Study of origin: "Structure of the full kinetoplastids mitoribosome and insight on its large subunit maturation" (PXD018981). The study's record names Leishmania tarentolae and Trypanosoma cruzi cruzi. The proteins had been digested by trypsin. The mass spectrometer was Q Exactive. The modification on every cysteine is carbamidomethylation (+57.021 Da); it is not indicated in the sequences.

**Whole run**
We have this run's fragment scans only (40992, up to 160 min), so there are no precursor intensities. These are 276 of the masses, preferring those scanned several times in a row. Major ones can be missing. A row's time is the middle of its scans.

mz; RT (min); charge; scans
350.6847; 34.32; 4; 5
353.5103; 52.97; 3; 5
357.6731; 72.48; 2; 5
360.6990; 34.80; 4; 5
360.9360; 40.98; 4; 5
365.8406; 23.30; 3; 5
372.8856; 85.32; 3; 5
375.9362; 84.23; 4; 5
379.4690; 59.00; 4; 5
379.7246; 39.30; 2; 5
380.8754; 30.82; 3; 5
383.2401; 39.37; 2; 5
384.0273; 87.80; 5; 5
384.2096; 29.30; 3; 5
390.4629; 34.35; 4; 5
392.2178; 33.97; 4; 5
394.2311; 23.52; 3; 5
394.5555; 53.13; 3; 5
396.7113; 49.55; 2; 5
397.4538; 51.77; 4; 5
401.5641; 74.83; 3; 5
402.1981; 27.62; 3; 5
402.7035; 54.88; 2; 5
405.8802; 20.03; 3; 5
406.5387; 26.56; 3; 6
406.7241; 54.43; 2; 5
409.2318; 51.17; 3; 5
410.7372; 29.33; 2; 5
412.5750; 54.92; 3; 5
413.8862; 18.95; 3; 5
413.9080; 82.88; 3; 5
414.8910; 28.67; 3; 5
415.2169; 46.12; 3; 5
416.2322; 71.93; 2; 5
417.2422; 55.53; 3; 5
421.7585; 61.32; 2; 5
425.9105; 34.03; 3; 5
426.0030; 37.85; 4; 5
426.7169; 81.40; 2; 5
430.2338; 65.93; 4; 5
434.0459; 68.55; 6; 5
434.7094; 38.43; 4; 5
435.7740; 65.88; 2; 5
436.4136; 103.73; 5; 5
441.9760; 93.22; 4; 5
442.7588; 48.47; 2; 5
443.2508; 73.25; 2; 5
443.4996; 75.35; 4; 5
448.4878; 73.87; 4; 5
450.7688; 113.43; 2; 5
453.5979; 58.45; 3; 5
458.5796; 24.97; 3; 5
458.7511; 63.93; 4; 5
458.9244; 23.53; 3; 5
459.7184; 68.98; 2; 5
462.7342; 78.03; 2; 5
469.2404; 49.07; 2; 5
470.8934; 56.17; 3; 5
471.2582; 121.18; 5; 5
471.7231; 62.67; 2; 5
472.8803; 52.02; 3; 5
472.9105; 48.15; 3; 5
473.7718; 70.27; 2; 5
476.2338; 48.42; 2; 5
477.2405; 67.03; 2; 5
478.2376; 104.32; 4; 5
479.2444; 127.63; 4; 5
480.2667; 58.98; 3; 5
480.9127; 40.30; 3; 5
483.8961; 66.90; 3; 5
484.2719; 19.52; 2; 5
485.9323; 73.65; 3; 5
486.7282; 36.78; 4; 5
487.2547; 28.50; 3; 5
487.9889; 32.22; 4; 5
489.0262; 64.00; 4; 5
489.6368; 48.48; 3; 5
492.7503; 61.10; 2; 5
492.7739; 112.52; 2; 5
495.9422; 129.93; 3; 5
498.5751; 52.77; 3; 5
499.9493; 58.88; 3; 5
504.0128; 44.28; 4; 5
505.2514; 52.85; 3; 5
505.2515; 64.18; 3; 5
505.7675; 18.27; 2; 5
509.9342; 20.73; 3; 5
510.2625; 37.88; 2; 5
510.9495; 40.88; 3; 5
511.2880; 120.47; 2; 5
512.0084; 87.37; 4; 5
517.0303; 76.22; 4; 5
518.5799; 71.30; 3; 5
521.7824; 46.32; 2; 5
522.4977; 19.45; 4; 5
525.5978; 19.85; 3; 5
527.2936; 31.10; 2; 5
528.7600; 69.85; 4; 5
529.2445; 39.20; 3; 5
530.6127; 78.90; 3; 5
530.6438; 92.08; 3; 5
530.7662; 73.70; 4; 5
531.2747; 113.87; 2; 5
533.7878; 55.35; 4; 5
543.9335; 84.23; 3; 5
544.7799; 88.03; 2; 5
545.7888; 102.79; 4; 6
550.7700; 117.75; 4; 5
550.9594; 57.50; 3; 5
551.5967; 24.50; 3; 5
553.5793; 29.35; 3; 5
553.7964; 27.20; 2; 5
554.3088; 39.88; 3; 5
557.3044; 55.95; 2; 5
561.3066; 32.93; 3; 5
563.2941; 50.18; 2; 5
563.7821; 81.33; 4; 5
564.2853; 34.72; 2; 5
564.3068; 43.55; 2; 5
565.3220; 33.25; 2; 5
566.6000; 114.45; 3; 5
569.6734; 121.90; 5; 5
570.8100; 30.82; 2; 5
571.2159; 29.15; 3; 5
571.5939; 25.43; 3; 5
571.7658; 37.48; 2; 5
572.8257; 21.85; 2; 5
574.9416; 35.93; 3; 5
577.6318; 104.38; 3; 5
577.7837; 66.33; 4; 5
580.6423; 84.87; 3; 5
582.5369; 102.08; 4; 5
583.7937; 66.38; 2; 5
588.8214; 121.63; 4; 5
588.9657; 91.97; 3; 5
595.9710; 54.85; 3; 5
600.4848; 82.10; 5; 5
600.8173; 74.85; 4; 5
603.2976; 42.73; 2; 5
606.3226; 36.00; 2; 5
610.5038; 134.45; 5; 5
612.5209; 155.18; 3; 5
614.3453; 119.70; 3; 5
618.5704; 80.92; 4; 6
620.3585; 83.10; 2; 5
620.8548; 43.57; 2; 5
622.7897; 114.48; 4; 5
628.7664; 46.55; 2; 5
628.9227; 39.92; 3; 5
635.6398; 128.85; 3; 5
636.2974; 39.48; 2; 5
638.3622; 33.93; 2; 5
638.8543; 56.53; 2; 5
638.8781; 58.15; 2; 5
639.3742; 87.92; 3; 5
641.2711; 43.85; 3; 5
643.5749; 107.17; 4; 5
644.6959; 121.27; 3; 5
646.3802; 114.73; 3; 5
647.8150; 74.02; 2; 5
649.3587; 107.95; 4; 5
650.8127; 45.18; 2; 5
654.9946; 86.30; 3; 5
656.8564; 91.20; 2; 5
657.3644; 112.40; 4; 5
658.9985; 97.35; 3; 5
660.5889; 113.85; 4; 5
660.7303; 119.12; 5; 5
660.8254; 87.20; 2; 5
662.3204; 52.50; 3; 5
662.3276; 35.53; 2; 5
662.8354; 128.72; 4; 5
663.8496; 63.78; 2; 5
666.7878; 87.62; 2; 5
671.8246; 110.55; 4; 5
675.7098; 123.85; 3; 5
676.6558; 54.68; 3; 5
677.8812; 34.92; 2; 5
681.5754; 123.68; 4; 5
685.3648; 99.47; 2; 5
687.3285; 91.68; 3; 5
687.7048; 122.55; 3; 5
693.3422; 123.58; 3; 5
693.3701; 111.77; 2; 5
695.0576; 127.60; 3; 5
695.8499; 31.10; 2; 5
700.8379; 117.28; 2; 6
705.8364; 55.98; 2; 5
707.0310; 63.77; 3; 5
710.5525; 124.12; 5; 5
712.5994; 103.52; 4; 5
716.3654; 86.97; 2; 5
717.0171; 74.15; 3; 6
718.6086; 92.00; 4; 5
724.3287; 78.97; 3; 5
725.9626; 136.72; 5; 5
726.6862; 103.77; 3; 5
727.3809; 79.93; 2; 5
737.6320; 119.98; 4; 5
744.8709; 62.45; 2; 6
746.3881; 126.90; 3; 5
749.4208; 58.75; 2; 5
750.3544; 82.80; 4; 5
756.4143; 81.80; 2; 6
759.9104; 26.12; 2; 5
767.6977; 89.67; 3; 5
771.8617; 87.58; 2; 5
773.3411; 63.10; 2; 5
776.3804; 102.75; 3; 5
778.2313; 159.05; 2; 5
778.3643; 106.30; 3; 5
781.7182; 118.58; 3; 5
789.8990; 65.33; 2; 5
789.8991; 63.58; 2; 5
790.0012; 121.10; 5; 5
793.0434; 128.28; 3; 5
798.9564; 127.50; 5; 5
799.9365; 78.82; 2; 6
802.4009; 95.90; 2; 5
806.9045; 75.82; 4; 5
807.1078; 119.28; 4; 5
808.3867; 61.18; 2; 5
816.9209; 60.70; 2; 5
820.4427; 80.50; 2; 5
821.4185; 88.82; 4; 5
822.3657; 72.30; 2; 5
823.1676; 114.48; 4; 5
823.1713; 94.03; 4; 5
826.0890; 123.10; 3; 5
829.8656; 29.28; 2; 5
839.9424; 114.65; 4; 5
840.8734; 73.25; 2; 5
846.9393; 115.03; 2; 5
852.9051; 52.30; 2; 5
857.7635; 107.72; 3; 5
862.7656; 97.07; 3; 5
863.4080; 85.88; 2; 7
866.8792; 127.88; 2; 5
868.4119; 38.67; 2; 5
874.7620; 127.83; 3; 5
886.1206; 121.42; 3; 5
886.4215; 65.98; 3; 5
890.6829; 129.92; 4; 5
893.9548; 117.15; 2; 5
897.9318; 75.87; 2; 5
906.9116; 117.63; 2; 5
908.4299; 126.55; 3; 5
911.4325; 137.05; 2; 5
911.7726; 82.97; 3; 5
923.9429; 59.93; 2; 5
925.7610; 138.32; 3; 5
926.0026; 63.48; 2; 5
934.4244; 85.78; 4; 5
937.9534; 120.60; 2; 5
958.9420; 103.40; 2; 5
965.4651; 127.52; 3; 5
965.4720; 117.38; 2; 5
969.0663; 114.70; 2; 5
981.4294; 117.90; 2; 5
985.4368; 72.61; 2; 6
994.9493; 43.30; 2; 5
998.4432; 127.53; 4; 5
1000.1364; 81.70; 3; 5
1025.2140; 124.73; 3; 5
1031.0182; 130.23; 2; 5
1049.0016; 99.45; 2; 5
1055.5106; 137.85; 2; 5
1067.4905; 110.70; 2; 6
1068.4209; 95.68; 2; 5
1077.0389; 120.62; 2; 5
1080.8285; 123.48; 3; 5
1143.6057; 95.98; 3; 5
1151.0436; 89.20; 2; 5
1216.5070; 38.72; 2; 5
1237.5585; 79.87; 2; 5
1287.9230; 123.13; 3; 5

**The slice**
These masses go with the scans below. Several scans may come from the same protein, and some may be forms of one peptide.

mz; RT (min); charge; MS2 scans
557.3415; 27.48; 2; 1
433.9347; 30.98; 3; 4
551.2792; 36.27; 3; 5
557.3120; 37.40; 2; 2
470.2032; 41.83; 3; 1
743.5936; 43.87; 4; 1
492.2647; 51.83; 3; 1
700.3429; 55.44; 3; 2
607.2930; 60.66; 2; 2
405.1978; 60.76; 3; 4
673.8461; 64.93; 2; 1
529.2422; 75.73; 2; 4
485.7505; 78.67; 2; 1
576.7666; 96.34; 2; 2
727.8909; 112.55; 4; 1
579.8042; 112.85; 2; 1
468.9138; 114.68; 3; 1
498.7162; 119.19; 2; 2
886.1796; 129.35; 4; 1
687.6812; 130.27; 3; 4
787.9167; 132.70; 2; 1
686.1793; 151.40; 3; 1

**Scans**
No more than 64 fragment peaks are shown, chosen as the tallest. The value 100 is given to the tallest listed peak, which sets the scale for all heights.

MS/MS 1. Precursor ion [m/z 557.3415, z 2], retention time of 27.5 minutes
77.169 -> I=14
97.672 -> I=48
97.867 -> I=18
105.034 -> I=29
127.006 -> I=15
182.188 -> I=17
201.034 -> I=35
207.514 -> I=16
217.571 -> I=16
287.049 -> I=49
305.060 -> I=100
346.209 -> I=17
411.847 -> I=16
First choice: LVSRLQAAQK, 45%
Fragment annotation: 346.21 = y3

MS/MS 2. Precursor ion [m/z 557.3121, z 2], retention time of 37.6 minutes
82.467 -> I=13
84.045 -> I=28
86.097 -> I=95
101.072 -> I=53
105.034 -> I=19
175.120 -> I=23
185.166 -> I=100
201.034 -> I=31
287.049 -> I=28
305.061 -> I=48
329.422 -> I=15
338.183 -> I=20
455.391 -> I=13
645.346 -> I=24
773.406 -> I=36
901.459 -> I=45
First choice: LVQQGHIYR, 99%
Fragment annotation: 175.12 = y1, 338.18 = y2, 645.35 = y5, 773.41 = y6, 901.46 = y7, 185.17 = a2, 84.05 = immonium Q-NH3, 86.10 = immonium L/I, 101.07 = immonium Q

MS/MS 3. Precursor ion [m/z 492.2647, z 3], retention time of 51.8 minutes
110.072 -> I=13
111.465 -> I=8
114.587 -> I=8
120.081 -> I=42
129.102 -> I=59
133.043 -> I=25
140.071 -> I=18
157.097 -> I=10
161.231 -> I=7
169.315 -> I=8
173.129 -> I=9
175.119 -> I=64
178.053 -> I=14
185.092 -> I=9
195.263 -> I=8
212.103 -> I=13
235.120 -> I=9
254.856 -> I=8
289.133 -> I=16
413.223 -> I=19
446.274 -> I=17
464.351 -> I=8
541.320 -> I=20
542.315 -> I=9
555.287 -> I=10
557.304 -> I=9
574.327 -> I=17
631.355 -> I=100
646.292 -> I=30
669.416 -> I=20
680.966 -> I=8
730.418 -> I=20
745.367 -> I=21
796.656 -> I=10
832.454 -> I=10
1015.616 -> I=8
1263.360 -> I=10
First choice: KANATCVVGGASAIR, 90%
Fragment annotation: 175.12 = y1, 446.27 = y4, 574.33 = y6, 631.36 = y7, 730.42 = y8, 646.29 = b6, 745.37 = b7, 557.30 = y6-NH3, 235.12 = b5-NH3^2, 129.10 = VG-CO internal, 157.10 = VG internal, 133.04 = immonium C(cam)

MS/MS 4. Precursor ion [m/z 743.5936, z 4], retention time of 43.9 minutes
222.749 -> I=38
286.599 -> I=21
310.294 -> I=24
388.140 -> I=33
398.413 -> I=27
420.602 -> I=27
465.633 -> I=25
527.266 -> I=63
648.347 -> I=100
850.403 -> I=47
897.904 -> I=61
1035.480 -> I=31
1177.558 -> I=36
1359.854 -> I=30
First choice: GRYTAVSDGQAAPQGNSPKEEEGDSHQR, 60%
Fragment annotation: 527.27 = y4, 897.90 = y16^2, 648.35 = b6, 850.40 = b8, 1035.48 = b10, 1177.56 = b12

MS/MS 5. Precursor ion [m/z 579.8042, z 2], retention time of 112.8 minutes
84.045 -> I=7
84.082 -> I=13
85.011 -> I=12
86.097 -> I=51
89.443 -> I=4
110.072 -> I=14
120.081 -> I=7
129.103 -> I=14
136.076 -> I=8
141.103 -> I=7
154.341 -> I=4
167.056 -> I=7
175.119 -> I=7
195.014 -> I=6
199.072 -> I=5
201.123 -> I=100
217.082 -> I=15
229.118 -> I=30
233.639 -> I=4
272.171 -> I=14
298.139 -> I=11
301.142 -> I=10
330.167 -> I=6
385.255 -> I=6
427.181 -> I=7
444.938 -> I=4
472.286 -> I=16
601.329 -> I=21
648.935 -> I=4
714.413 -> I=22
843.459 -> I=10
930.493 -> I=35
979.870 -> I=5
First choice: DLSELESLPR, 99%
Fragment annotation: 175.12 = y1, 272.17 = y2, 385.26 = y3, 472.29 = y4, 601.33 = y5, 714.41 = y6, 843.46 = y7, 930.49 = y8, 229.12 = b2, 298.14 = b3-H2O, 427.18 = b4-H2O, 201.12 = a2, 199.07 = SE-H2O internal, 217.08 = SE internal, 330.17 = LSE internal, 84.05 = immonium E-H2O, 86.10 = immonium L/I

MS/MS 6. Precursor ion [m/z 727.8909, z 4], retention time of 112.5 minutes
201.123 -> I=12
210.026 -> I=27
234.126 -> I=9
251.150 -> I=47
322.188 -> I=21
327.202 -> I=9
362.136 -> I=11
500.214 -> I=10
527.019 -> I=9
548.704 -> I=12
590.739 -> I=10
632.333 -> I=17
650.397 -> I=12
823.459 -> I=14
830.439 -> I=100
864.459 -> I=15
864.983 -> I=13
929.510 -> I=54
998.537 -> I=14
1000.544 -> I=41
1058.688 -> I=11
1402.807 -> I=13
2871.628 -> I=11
First choice: LHALSKPVVLEDVQDTYAVTPTQEVR, 90%
Fragment annotation: 632.33 = y5, 830.44 = y7, 929.51 = y8, 1000.54 = y9, 251.15 = b2, 322.19 = b3, 650.40 = b6, 1058.69 = b10, 864.46 = b16-H2O^2, 201.12 = LS internal

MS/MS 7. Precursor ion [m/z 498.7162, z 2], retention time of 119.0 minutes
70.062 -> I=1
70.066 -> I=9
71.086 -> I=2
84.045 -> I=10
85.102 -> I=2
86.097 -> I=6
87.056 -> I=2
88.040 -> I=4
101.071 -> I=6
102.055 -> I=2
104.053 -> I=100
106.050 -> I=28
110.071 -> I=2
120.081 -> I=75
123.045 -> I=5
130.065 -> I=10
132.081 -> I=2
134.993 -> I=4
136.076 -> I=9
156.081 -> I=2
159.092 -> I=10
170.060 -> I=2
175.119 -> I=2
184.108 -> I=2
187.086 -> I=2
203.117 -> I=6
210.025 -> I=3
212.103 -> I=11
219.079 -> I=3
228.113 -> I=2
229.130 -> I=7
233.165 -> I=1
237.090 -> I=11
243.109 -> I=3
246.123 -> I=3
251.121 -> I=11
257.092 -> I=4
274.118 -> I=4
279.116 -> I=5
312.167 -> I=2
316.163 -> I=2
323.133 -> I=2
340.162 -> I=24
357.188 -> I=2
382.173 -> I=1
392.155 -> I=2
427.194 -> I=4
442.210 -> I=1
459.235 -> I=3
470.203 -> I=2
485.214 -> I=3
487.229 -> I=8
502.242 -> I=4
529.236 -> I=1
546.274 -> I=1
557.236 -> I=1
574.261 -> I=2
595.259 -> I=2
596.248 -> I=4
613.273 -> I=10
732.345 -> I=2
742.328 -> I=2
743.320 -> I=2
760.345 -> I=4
First choice: WSPNQFMS, 99%
Fragment annotation: 106.05 = y1, 237.09 = y2, 274.12 = b2, 485.21 = b4, 613.27 = b5, 760.35 = b6, 88.04 = y1-H2O, 219.08 = y2-H2O, 595.26 = b5-H2O, 596.25 = b5-NH3, 742.33 = b6-H2O, 743.32 = b6-NH3, 246.12 = a2, 732.35 = a6, 184.11 = PN-CO internal, 212.10 = PN internal, 243.11 = NQ internal, 251.12 = FM-CO internal, 279.12 = FM internal, 340.16 = PNQ internal, 427.19 = SPNQ internal, 487.23 = PNQF internal, 70.07 = immonium P, 84.05 = immonium Q-NH3, 87.06 = immonium N, 101.07 = immonium Q, 104.05 = immonium M, 120.08 = immonium F, 159.09 = immonium W

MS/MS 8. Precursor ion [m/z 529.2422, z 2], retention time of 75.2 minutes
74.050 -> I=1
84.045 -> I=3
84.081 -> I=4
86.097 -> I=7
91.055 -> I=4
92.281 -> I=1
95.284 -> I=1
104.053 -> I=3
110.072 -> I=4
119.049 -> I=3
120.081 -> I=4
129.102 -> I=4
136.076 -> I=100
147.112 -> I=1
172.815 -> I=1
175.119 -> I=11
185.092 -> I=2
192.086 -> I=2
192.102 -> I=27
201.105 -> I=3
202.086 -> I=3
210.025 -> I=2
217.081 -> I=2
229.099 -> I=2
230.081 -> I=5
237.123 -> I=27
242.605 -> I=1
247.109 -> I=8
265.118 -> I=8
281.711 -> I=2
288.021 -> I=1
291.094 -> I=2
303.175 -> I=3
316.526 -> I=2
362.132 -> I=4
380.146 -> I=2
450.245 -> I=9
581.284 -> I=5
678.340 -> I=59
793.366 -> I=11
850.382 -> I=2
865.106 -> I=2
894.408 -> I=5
First choice: YTDPMFQR, 99%
Fragment annotation: 175.12 = y1, 303.18 = y2, 450.25 = y3, 581.28 = y4, 678.34 = y5, 793.37 = y6, 894.41 = y7, 265.12 = b2, 380.15 = b3, 247.11 = b2-H2O, 362.13 = b3-H2O, 237.12 = a2, 201.11 = PM-CO internal, 217.08 = TD internal, 229.10 = PM internal, 84.05 = immonium Q-NH3, 104.05 = immonium M, 120.08 = immonium F, 136.08 = immonium Y

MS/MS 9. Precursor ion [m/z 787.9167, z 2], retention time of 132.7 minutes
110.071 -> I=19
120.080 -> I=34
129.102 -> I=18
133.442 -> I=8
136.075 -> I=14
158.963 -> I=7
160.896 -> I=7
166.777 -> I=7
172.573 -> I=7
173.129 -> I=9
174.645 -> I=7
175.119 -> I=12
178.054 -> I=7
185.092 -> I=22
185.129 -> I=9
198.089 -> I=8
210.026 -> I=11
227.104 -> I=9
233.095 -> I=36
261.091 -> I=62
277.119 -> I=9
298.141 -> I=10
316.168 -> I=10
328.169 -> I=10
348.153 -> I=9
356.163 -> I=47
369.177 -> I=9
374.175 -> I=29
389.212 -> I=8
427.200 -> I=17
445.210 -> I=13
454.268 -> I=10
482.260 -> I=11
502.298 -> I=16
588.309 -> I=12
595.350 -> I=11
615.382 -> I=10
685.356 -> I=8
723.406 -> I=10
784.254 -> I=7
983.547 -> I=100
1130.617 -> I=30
First choice: EMLAFPEAALLQNK, 99%
Fragment annotation: 389.21 = y3, 502.30 = y4, 615.38 = y5, 983.55 = y9, 1130.62 = y10, 261.09 = b2, 374.18 = b3, 445.21 = b4, 129.10 = y1-H2O, 356.16 = b3-H2O, 427.20 = b4-H2O, 233.10 = a2, 185.13 = LA internal, 227.10 = PE internal, 298.14 = PEA internal, 316.17 = MLA internal, 369.18 = PEAA internal, 482.26 = PEAAL internal, 120.08 = immonium F

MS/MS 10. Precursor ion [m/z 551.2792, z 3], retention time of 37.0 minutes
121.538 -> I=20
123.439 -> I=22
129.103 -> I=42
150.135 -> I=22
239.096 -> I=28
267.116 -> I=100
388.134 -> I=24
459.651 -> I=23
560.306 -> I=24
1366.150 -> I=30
First choice: AFDGAAMKAREELSR, 60%
Fragment annotation: 560.31 = y9^2

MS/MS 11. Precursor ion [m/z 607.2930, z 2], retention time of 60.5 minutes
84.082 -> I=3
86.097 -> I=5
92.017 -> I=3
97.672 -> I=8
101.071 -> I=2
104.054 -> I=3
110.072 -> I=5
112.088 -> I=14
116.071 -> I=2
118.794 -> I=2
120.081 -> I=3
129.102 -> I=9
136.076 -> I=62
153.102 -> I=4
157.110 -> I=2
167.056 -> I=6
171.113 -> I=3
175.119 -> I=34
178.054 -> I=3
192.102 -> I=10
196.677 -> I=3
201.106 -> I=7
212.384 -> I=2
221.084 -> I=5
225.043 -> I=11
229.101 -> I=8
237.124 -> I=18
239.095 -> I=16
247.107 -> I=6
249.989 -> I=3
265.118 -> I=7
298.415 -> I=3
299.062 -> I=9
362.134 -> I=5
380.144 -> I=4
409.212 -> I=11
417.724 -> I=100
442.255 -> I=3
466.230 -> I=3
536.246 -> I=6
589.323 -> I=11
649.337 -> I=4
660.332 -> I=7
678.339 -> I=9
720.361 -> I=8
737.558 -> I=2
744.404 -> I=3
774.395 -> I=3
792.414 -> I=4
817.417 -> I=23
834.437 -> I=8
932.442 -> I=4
Relative to scan 8, the neutral mass is about 156.10 Da heavier. Shared peaks include that scan's b2, b3 and y1. Shifted by that mass: scan 8's y5 to 834.44 (y6 here).
First choice: YTDPMFQRR, 80%
Fragment annotation: 175.12 = y1, 834.44 = y6, 417.72 = y6^2, 265.12 = b2, 380.14 = b3, 157.11 = y1-H2O, 442.26 = y3-NH3, 589.32 = y4-NH3, 720.36 = y5-NH3, 817.42 = y6-NH3, 409.21 = y6-NH3^2, 932.44 = y7-NH3, 466.23 = y7-H2O^2, 247.11 = b2-H2O, 362.13 = b3-H2O, 237.12 = a2, 201.11 = PM-CO internal, 229.10 = PM internal, 660.33 = PMFQR internal, 101.07 = immonium Q, 104.05 = immonium M, 112.09 = immonium R-NH3, 120.08 = immonium F, 136.08 = immonium Y

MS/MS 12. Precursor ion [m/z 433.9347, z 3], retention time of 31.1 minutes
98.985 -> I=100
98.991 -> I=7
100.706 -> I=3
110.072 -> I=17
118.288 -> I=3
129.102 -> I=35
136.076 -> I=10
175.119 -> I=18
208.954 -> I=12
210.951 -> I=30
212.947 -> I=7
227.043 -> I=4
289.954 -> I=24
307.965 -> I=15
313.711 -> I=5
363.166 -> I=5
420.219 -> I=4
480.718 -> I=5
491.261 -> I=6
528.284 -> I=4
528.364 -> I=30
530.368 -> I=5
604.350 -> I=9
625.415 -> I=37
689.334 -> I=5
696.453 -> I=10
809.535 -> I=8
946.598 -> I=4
First choice: unassigned

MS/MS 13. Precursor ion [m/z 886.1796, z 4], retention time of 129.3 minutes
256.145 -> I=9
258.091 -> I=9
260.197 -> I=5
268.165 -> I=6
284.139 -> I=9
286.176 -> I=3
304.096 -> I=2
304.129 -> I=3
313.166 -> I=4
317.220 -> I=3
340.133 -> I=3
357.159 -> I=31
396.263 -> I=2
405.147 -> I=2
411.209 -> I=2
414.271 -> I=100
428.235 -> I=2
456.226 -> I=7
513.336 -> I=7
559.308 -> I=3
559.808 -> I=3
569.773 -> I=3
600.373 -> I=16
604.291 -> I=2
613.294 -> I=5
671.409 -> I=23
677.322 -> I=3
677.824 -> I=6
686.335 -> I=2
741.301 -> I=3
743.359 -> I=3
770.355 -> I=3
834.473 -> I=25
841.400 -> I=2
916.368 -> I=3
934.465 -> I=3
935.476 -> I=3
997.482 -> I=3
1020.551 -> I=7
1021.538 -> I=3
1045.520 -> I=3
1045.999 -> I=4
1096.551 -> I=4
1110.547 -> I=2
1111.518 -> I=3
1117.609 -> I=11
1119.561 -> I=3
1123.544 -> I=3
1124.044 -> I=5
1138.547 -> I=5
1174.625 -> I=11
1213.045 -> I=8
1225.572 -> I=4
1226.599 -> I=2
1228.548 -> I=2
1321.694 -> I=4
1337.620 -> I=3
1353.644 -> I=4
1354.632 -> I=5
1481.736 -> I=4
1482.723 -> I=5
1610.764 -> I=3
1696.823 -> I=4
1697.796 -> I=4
First choice: not identified

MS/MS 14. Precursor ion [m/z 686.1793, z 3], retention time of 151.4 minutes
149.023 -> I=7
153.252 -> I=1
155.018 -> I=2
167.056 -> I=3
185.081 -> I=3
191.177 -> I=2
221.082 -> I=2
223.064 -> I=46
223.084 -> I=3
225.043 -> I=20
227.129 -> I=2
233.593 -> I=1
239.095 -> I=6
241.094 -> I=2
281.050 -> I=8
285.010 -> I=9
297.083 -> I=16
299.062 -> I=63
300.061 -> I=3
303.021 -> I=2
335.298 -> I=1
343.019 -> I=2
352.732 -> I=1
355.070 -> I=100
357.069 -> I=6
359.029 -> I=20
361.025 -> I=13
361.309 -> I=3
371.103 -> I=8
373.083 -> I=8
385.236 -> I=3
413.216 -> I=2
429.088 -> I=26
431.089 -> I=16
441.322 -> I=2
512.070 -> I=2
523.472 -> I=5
First choice: no reliable match

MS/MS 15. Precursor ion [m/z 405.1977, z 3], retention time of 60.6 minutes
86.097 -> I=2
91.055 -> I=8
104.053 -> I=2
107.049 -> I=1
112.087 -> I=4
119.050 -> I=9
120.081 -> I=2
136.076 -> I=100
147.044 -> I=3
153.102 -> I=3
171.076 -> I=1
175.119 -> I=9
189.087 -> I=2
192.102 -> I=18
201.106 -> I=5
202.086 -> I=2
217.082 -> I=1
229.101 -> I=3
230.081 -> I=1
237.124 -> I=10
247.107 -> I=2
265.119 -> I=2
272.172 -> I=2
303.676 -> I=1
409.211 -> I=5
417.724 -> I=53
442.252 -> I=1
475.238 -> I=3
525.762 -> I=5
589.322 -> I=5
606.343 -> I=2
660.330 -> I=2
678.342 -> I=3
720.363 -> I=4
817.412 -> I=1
Against scan 8, this peptide measures about 156.10 Da heavier. The peaks in common include that scan's b2 and y1. Shifted by that mass: scan 8's y3 to 606.34 (y4 here).
First choice: YTDPMFQRR, 99%
Fragment annotation: 175.12 = y1, 606.34 = y4, 303.68 = y4^2, 417.72 = y6^2, 475.24 = y7^2, 525.76 = y8^2, 265.12 = b2, 442.25 = y3-NH3, 589.32 = y4-NH3, 720.36 = y5-NH3, 817.41 = y6-NH3, 409.21 = y6-NH3^2, 247.11 = b2-H2O, 237.12 = a2, 189.09 = TD-CO internal, 201.11 = PM-CO internal, 217.08 = TD internal, 229.10 = PM internal, 660.33 = PMFQR internal, 104.05 = immonium M, 112.09 = immonium R-NH3, 120.08 = immonium F, 136.08 = immonium Y

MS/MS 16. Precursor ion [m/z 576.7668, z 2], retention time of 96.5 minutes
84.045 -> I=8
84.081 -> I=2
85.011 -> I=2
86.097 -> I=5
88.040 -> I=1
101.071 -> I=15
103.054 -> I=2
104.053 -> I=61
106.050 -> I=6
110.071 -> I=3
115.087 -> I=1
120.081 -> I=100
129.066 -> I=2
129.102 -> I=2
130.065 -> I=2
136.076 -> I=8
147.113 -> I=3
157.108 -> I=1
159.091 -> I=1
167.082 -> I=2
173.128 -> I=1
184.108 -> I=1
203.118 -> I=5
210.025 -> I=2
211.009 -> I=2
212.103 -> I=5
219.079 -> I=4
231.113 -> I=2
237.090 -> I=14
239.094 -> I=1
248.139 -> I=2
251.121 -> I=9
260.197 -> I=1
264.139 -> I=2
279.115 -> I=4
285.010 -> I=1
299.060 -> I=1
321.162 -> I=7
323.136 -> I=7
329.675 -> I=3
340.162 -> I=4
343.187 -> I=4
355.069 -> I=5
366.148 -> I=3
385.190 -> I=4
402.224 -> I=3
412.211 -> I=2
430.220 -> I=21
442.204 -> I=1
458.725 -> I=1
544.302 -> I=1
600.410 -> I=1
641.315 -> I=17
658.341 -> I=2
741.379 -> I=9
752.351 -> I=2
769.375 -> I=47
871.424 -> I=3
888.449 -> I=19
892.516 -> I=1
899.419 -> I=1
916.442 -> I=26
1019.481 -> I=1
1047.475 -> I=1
Relative to scan 7, this peptide measures about 156.10 Da heavier. Recurring here: scan 7's y1 and y2. Moved by the same mass: scan 7's b2 to 430.22 (b3 here), b4 to 641.32 (b5 here), b5 to 769.38 (b6 here), b6 to 916.44 (b7 here).
First choice: RWSPNQFMS, 99%
Fragment annotation: 106.05 = y1, 237.09 = y2, 343.19 = b2, 430.22 = b3, 264.14 = b4^2, 641.32 = b5, 321.16 = b5^2, 769.38 = b6, 385.19 = b6^2, 916.44 = b7, 458.73 = b7^2, 1047.48 = b8, 88.04 = y1-H2O, 219.08 = y2-H2O, 366.15 = y3-H2O, 412.21 = b3-H2O, 752.35 = b6-NH3, 899.42 = b7-NH3, 402.22 = a3, 741.38 = a6, 888.45 = a7, 1019.48 = a8, 184.11 = PN-CO internal, 212.10 = PN internal, 251.12 = FM-CO internal, 279.12 = FM internal, 340.16 = PNQ internal, 84.05 = immonium Q-NH3, 101.07 = immonium Q, 104.05 = immonium M, 120.08 = immonium F, 159.09 = immonium W

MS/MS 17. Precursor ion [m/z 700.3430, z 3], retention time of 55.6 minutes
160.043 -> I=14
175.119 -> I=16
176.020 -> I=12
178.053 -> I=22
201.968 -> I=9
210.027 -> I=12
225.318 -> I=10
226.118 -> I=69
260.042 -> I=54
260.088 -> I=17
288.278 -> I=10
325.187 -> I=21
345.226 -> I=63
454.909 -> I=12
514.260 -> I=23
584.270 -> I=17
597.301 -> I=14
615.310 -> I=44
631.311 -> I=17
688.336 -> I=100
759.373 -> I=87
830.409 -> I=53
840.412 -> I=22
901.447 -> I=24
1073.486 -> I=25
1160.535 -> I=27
First choice: NKEAATPQVSGDAAAGGNDGLR, 99%
Fragment annotation: 175.12 = y1, 345.23 = y3, 631.31 = y6, 688.34 = y7, 759.37 = y8, 830.41 = y9, 901.45 = y10, 1073.49 = y12, 1160.54 = y13, 514.26 = b5, 615.31 = b6, 840.41 = b8, 226.12 = b2-NH3, 597.30 = b6-H2O, 260.09 = SGD internal, 325.19 = PQV internal, 584.27 = PQVSGD internal

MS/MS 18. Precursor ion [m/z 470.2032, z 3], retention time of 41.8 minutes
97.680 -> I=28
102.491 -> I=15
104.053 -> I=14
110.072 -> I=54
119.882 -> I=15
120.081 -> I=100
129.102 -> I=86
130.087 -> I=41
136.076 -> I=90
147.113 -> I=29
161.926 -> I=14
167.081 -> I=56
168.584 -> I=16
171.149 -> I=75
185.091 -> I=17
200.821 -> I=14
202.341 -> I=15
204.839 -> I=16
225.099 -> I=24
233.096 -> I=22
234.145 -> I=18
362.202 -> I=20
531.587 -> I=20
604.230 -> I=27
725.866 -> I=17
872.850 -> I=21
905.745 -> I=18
First choice: EMSHHFYDGASK, 90%
Fragment annotation: 147.11 = y1, 234.15 = y2, 362.20 = y4, 129.10 = y1-H2O, 130.09 = y1-NH3, 604.23 = b5-H2O, 233.10 = a2, 225.10 = SH internal, 104.05 = immonium M, 110.07 = immonium H, 120.08 = immonium F, 136.08 = immonium Y

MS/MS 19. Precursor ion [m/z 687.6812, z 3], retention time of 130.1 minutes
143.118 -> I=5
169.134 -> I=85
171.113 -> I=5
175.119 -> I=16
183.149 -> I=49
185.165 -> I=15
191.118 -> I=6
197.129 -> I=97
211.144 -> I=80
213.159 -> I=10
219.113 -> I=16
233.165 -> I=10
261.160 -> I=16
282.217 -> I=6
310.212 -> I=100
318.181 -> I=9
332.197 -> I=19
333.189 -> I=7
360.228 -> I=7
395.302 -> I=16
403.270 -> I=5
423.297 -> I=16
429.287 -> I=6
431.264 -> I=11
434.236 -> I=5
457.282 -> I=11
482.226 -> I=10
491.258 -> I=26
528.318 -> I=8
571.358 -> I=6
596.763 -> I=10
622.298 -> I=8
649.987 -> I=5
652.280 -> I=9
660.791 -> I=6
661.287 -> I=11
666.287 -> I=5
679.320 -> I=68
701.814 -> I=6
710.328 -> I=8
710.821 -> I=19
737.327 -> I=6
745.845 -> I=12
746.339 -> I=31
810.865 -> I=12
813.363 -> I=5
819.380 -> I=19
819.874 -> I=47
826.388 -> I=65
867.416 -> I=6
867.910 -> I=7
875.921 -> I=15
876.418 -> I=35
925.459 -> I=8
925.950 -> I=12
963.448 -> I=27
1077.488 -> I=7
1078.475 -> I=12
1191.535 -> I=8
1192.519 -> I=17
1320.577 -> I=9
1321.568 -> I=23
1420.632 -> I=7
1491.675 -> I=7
First choice: not identified

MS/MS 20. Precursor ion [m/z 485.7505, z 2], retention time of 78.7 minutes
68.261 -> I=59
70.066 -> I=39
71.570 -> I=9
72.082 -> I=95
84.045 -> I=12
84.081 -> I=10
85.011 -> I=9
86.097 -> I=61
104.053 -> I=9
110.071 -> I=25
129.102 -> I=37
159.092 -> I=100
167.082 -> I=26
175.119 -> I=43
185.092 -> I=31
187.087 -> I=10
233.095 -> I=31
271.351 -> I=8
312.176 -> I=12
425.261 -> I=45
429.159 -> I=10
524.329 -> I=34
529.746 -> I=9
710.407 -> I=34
First choice: EMWVLHR, 99%
Fragment annotation: 175.12 = y1, 312.18 = y2, 425.26 = y3, 524.33 = y4, 710.41 = y5, 429.16 = b3-H2O, 233.10 = a2, 72.08 = immonium V, 84.05 = immonium E-H2O, 86.10 = immonium L/I, 104.05 = immonium M, 110.07 = immonium H, 159.09 = immonium W

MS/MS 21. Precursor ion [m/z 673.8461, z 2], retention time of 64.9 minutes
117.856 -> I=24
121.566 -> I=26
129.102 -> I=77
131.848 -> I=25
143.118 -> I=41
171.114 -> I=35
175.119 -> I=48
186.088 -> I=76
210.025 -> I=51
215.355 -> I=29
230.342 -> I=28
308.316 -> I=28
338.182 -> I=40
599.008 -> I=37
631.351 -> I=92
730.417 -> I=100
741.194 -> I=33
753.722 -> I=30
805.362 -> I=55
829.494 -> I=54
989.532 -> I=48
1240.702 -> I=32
Relative to scan 3, this peptide measures about 128.09 Da lighter. The peaks in common include that scan's y1, y7 and y8.
First choice: ANATCVVGGASAIR, 90%
Fragment annotation: 175.12 = y1, 631.35 = y7, 730.42 = y8, 829.49 = y9, 989.53 = y10, 186.09 = b2

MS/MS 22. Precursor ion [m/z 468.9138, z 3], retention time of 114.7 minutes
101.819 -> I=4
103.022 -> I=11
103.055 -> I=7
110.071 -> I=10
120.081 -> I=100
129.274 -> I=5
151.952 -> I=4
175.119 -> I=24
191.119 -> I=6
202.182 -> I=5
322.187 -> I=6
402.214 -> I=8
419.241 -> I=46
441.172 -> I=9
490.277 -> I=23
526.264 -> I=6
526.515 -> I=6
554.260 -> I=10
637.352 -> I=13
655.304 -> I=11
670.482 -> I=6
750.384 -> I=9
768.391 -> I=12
First choice: SDTHITLFAPFR, 99%
Fragment annotation: 175.12 = y1, 322.19 = y2, 419.24 = y3, 490.28 = y4, 637.35 = y5, 441.17 = b4, 554.26 = b5, 655.30 = b6, 768.39 = b7, 402.21 = y3-NH3, 750.38 = b7-H2O, 526.26 = a5, 110.07 = immonium H, 120.08 = immonium F

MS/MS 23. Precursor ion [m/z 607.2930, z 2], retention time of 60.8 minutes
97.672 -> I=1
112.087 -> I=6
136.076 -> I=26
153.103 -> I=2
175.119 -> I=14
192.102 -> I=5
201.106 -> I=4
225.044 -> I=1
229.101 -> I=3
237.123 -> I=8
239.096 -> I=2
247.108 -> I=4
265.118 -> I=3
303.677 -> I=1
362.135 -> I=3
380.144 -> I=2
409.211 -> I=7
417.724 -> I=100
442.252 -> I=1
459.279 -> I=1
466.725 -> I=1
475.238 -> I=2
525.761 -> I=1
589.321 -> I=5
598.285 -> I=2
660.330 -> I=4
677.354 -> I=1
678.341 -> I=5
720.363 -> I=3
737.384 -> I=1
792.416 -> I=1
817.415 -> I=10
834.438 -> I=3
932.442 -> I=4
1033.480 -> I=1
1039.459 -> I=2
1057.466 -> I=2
Same neutral mass as scan 15, at another charge and at about the same time. Shared peaks include that scan's b2, y1, y4^2, y6^2, y7^2 and y8^2.
First choice: YTDPMFQRR, 99%
Fragment annotation: 175.12 = y1, 459.28 = y3, 303.68 = y4^2, 737.38 = y5, 834.44 = y6, 417.72 = y6^2, 475.24 = y7^2, 525.76 = y8^2, 265.12 = b2, 380.14 = b3, 1039.46 = b8, 442.25 = y3-NH3, 589.32 = y4-NH3, 720.36 = y5-NH3, 817.42 = y6-NH3, 409.21 = y6-NH3^2, 932.44 = y7-NH3, 466.73 = y7-NH3^2, 1033.48 = y8-NH3, 247.11 = b2-H2O, 362.14 = b3-H2O, 237.12 = a2, 598.29 = prec-H2O^2, 201.11 = PM-CO internal, 229.10 = PM internal, 660.33 = PMFQR internal, 112.09 = immonium R-NH3, 136.08 = immonium Y

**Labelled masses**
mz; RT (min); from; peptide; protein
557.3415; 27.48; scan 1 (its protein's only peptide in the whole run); LVSRLQAAQK (only a guess); Putative deoxyhypusine synthase (A0A2V2XBV1), if the peptide is right (rests on one peptide)
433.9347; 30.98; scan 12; unlabelled; -
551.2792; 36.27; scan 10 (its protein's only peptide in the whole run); AFDGAAMKAREELSR (uncertain); Putative ATPase domain protein (A0A2V2VFM7), if the peptide is right (rests on one peptide)
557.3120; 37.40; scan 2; LVQQGHIYR; Pseudouridylate synthase RPUSD4, mitochondrial (A0A640K7I0)
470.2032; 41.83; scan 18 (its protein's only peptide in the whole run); EMSHHFYDGASK; Uncharacterized protein (A0A640KS70) (rests on one peptide)
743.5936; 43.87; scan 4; GRYTAVSDGQAAPQGNSPKEEEGDSHQR (uncertain); Uncharacterized protein (A0A640KGW1), if the peptide is right
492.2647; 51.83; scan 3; KANATCVVGGASAIR; tRNA/rRNA methyltransferase SpoU type domain-containing protein (A0A640KIY7)
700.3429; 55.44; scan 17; NKEAATPQVSGDAAAGGNDGLR; tRNA/rRNA methyltransferase SpoU type domain-containing protein (A0A640KIY7)
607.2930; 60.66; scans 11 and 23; YTDPMFQRR; 50s ribosomal protein L13-like protein (A0A640KTI1)
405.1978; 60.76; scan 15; YTDPMFQRR; 50s ribosomal protein L13-like protein (A0A640KTI1)
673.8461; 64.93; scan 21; ANATCVVGGASAIR; tRNA/rRNA methyltransferase SpoU type domain-containing protein (A0A640KIY7)
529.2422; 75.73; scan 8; YTDPMFQR; 50s ribosomal protein L13-like protein (A0A640KTI1)
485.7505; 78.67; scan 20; EMWVLHR; Uncharacterized protein (A0A640KGW1)
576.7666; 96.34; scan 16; RWSPNQFMS; 50s ribosomal protein L13-like protein (A0A640KTI1)
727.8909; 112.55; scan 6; LHALSKPVVLEDVQDTYAVTPTQEVR; tRNA/rRNA methyltransferase SpoU type domain-containing protein (A0A640KIY7)
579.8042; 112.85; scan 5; DLSELESLPR; Pseudouridylate synthase RPUSD4, mitochondrial (A0A640K7I0)
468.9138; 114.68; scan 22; SDTHITLFAPFR; Uncharacterized protein (A0A640KGW1)
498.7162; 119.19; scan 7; WSPNQFMS; 50s ribosomal protein L13-like protein (A0A640KTI1)
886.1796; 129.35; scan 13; unlabelled; -
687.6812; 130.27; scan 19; unlabelled; -
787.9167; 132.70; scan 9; EMLAFPEAALLQNK; Uncharacterized protein (A0A640KT76)
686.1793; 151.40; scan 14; unlabelled; -

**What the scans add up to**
- Scans 2 and 5: 2 peptides of Pseudouridylate synthase RPUSD4, mitochondrial (LtaPh_0102800, A0A640K7I0). These scans cover residues 17-26 and 88-96 of its 412 residues.
- Scans 3, 6, 17 and 21: 4 peptides of tRNA/rRNA methyltransferase SpoU type domain-containing protein (LtaPh_2418100, A0A640KIY7). These scans cover residues 102-127, 146-160 and 390-411 of its 514 residues.
- Scans 7, 8, 15, 16 and 23: 4 peptides of 50s ribosomal protein L13-like protein (LtaPh_3436000, A0A640KTI1). These scans cover residues 186-202 of its 202 residues. Scan 11 may belong here too.
- Scans 20 and 22: 2 peptides of Uncharacterized protein (LtaPh_1310700, A0A640KGW1). These scans cover residues 308-314 and 356-367 of its 616 residues. Scan 4 may belong here too.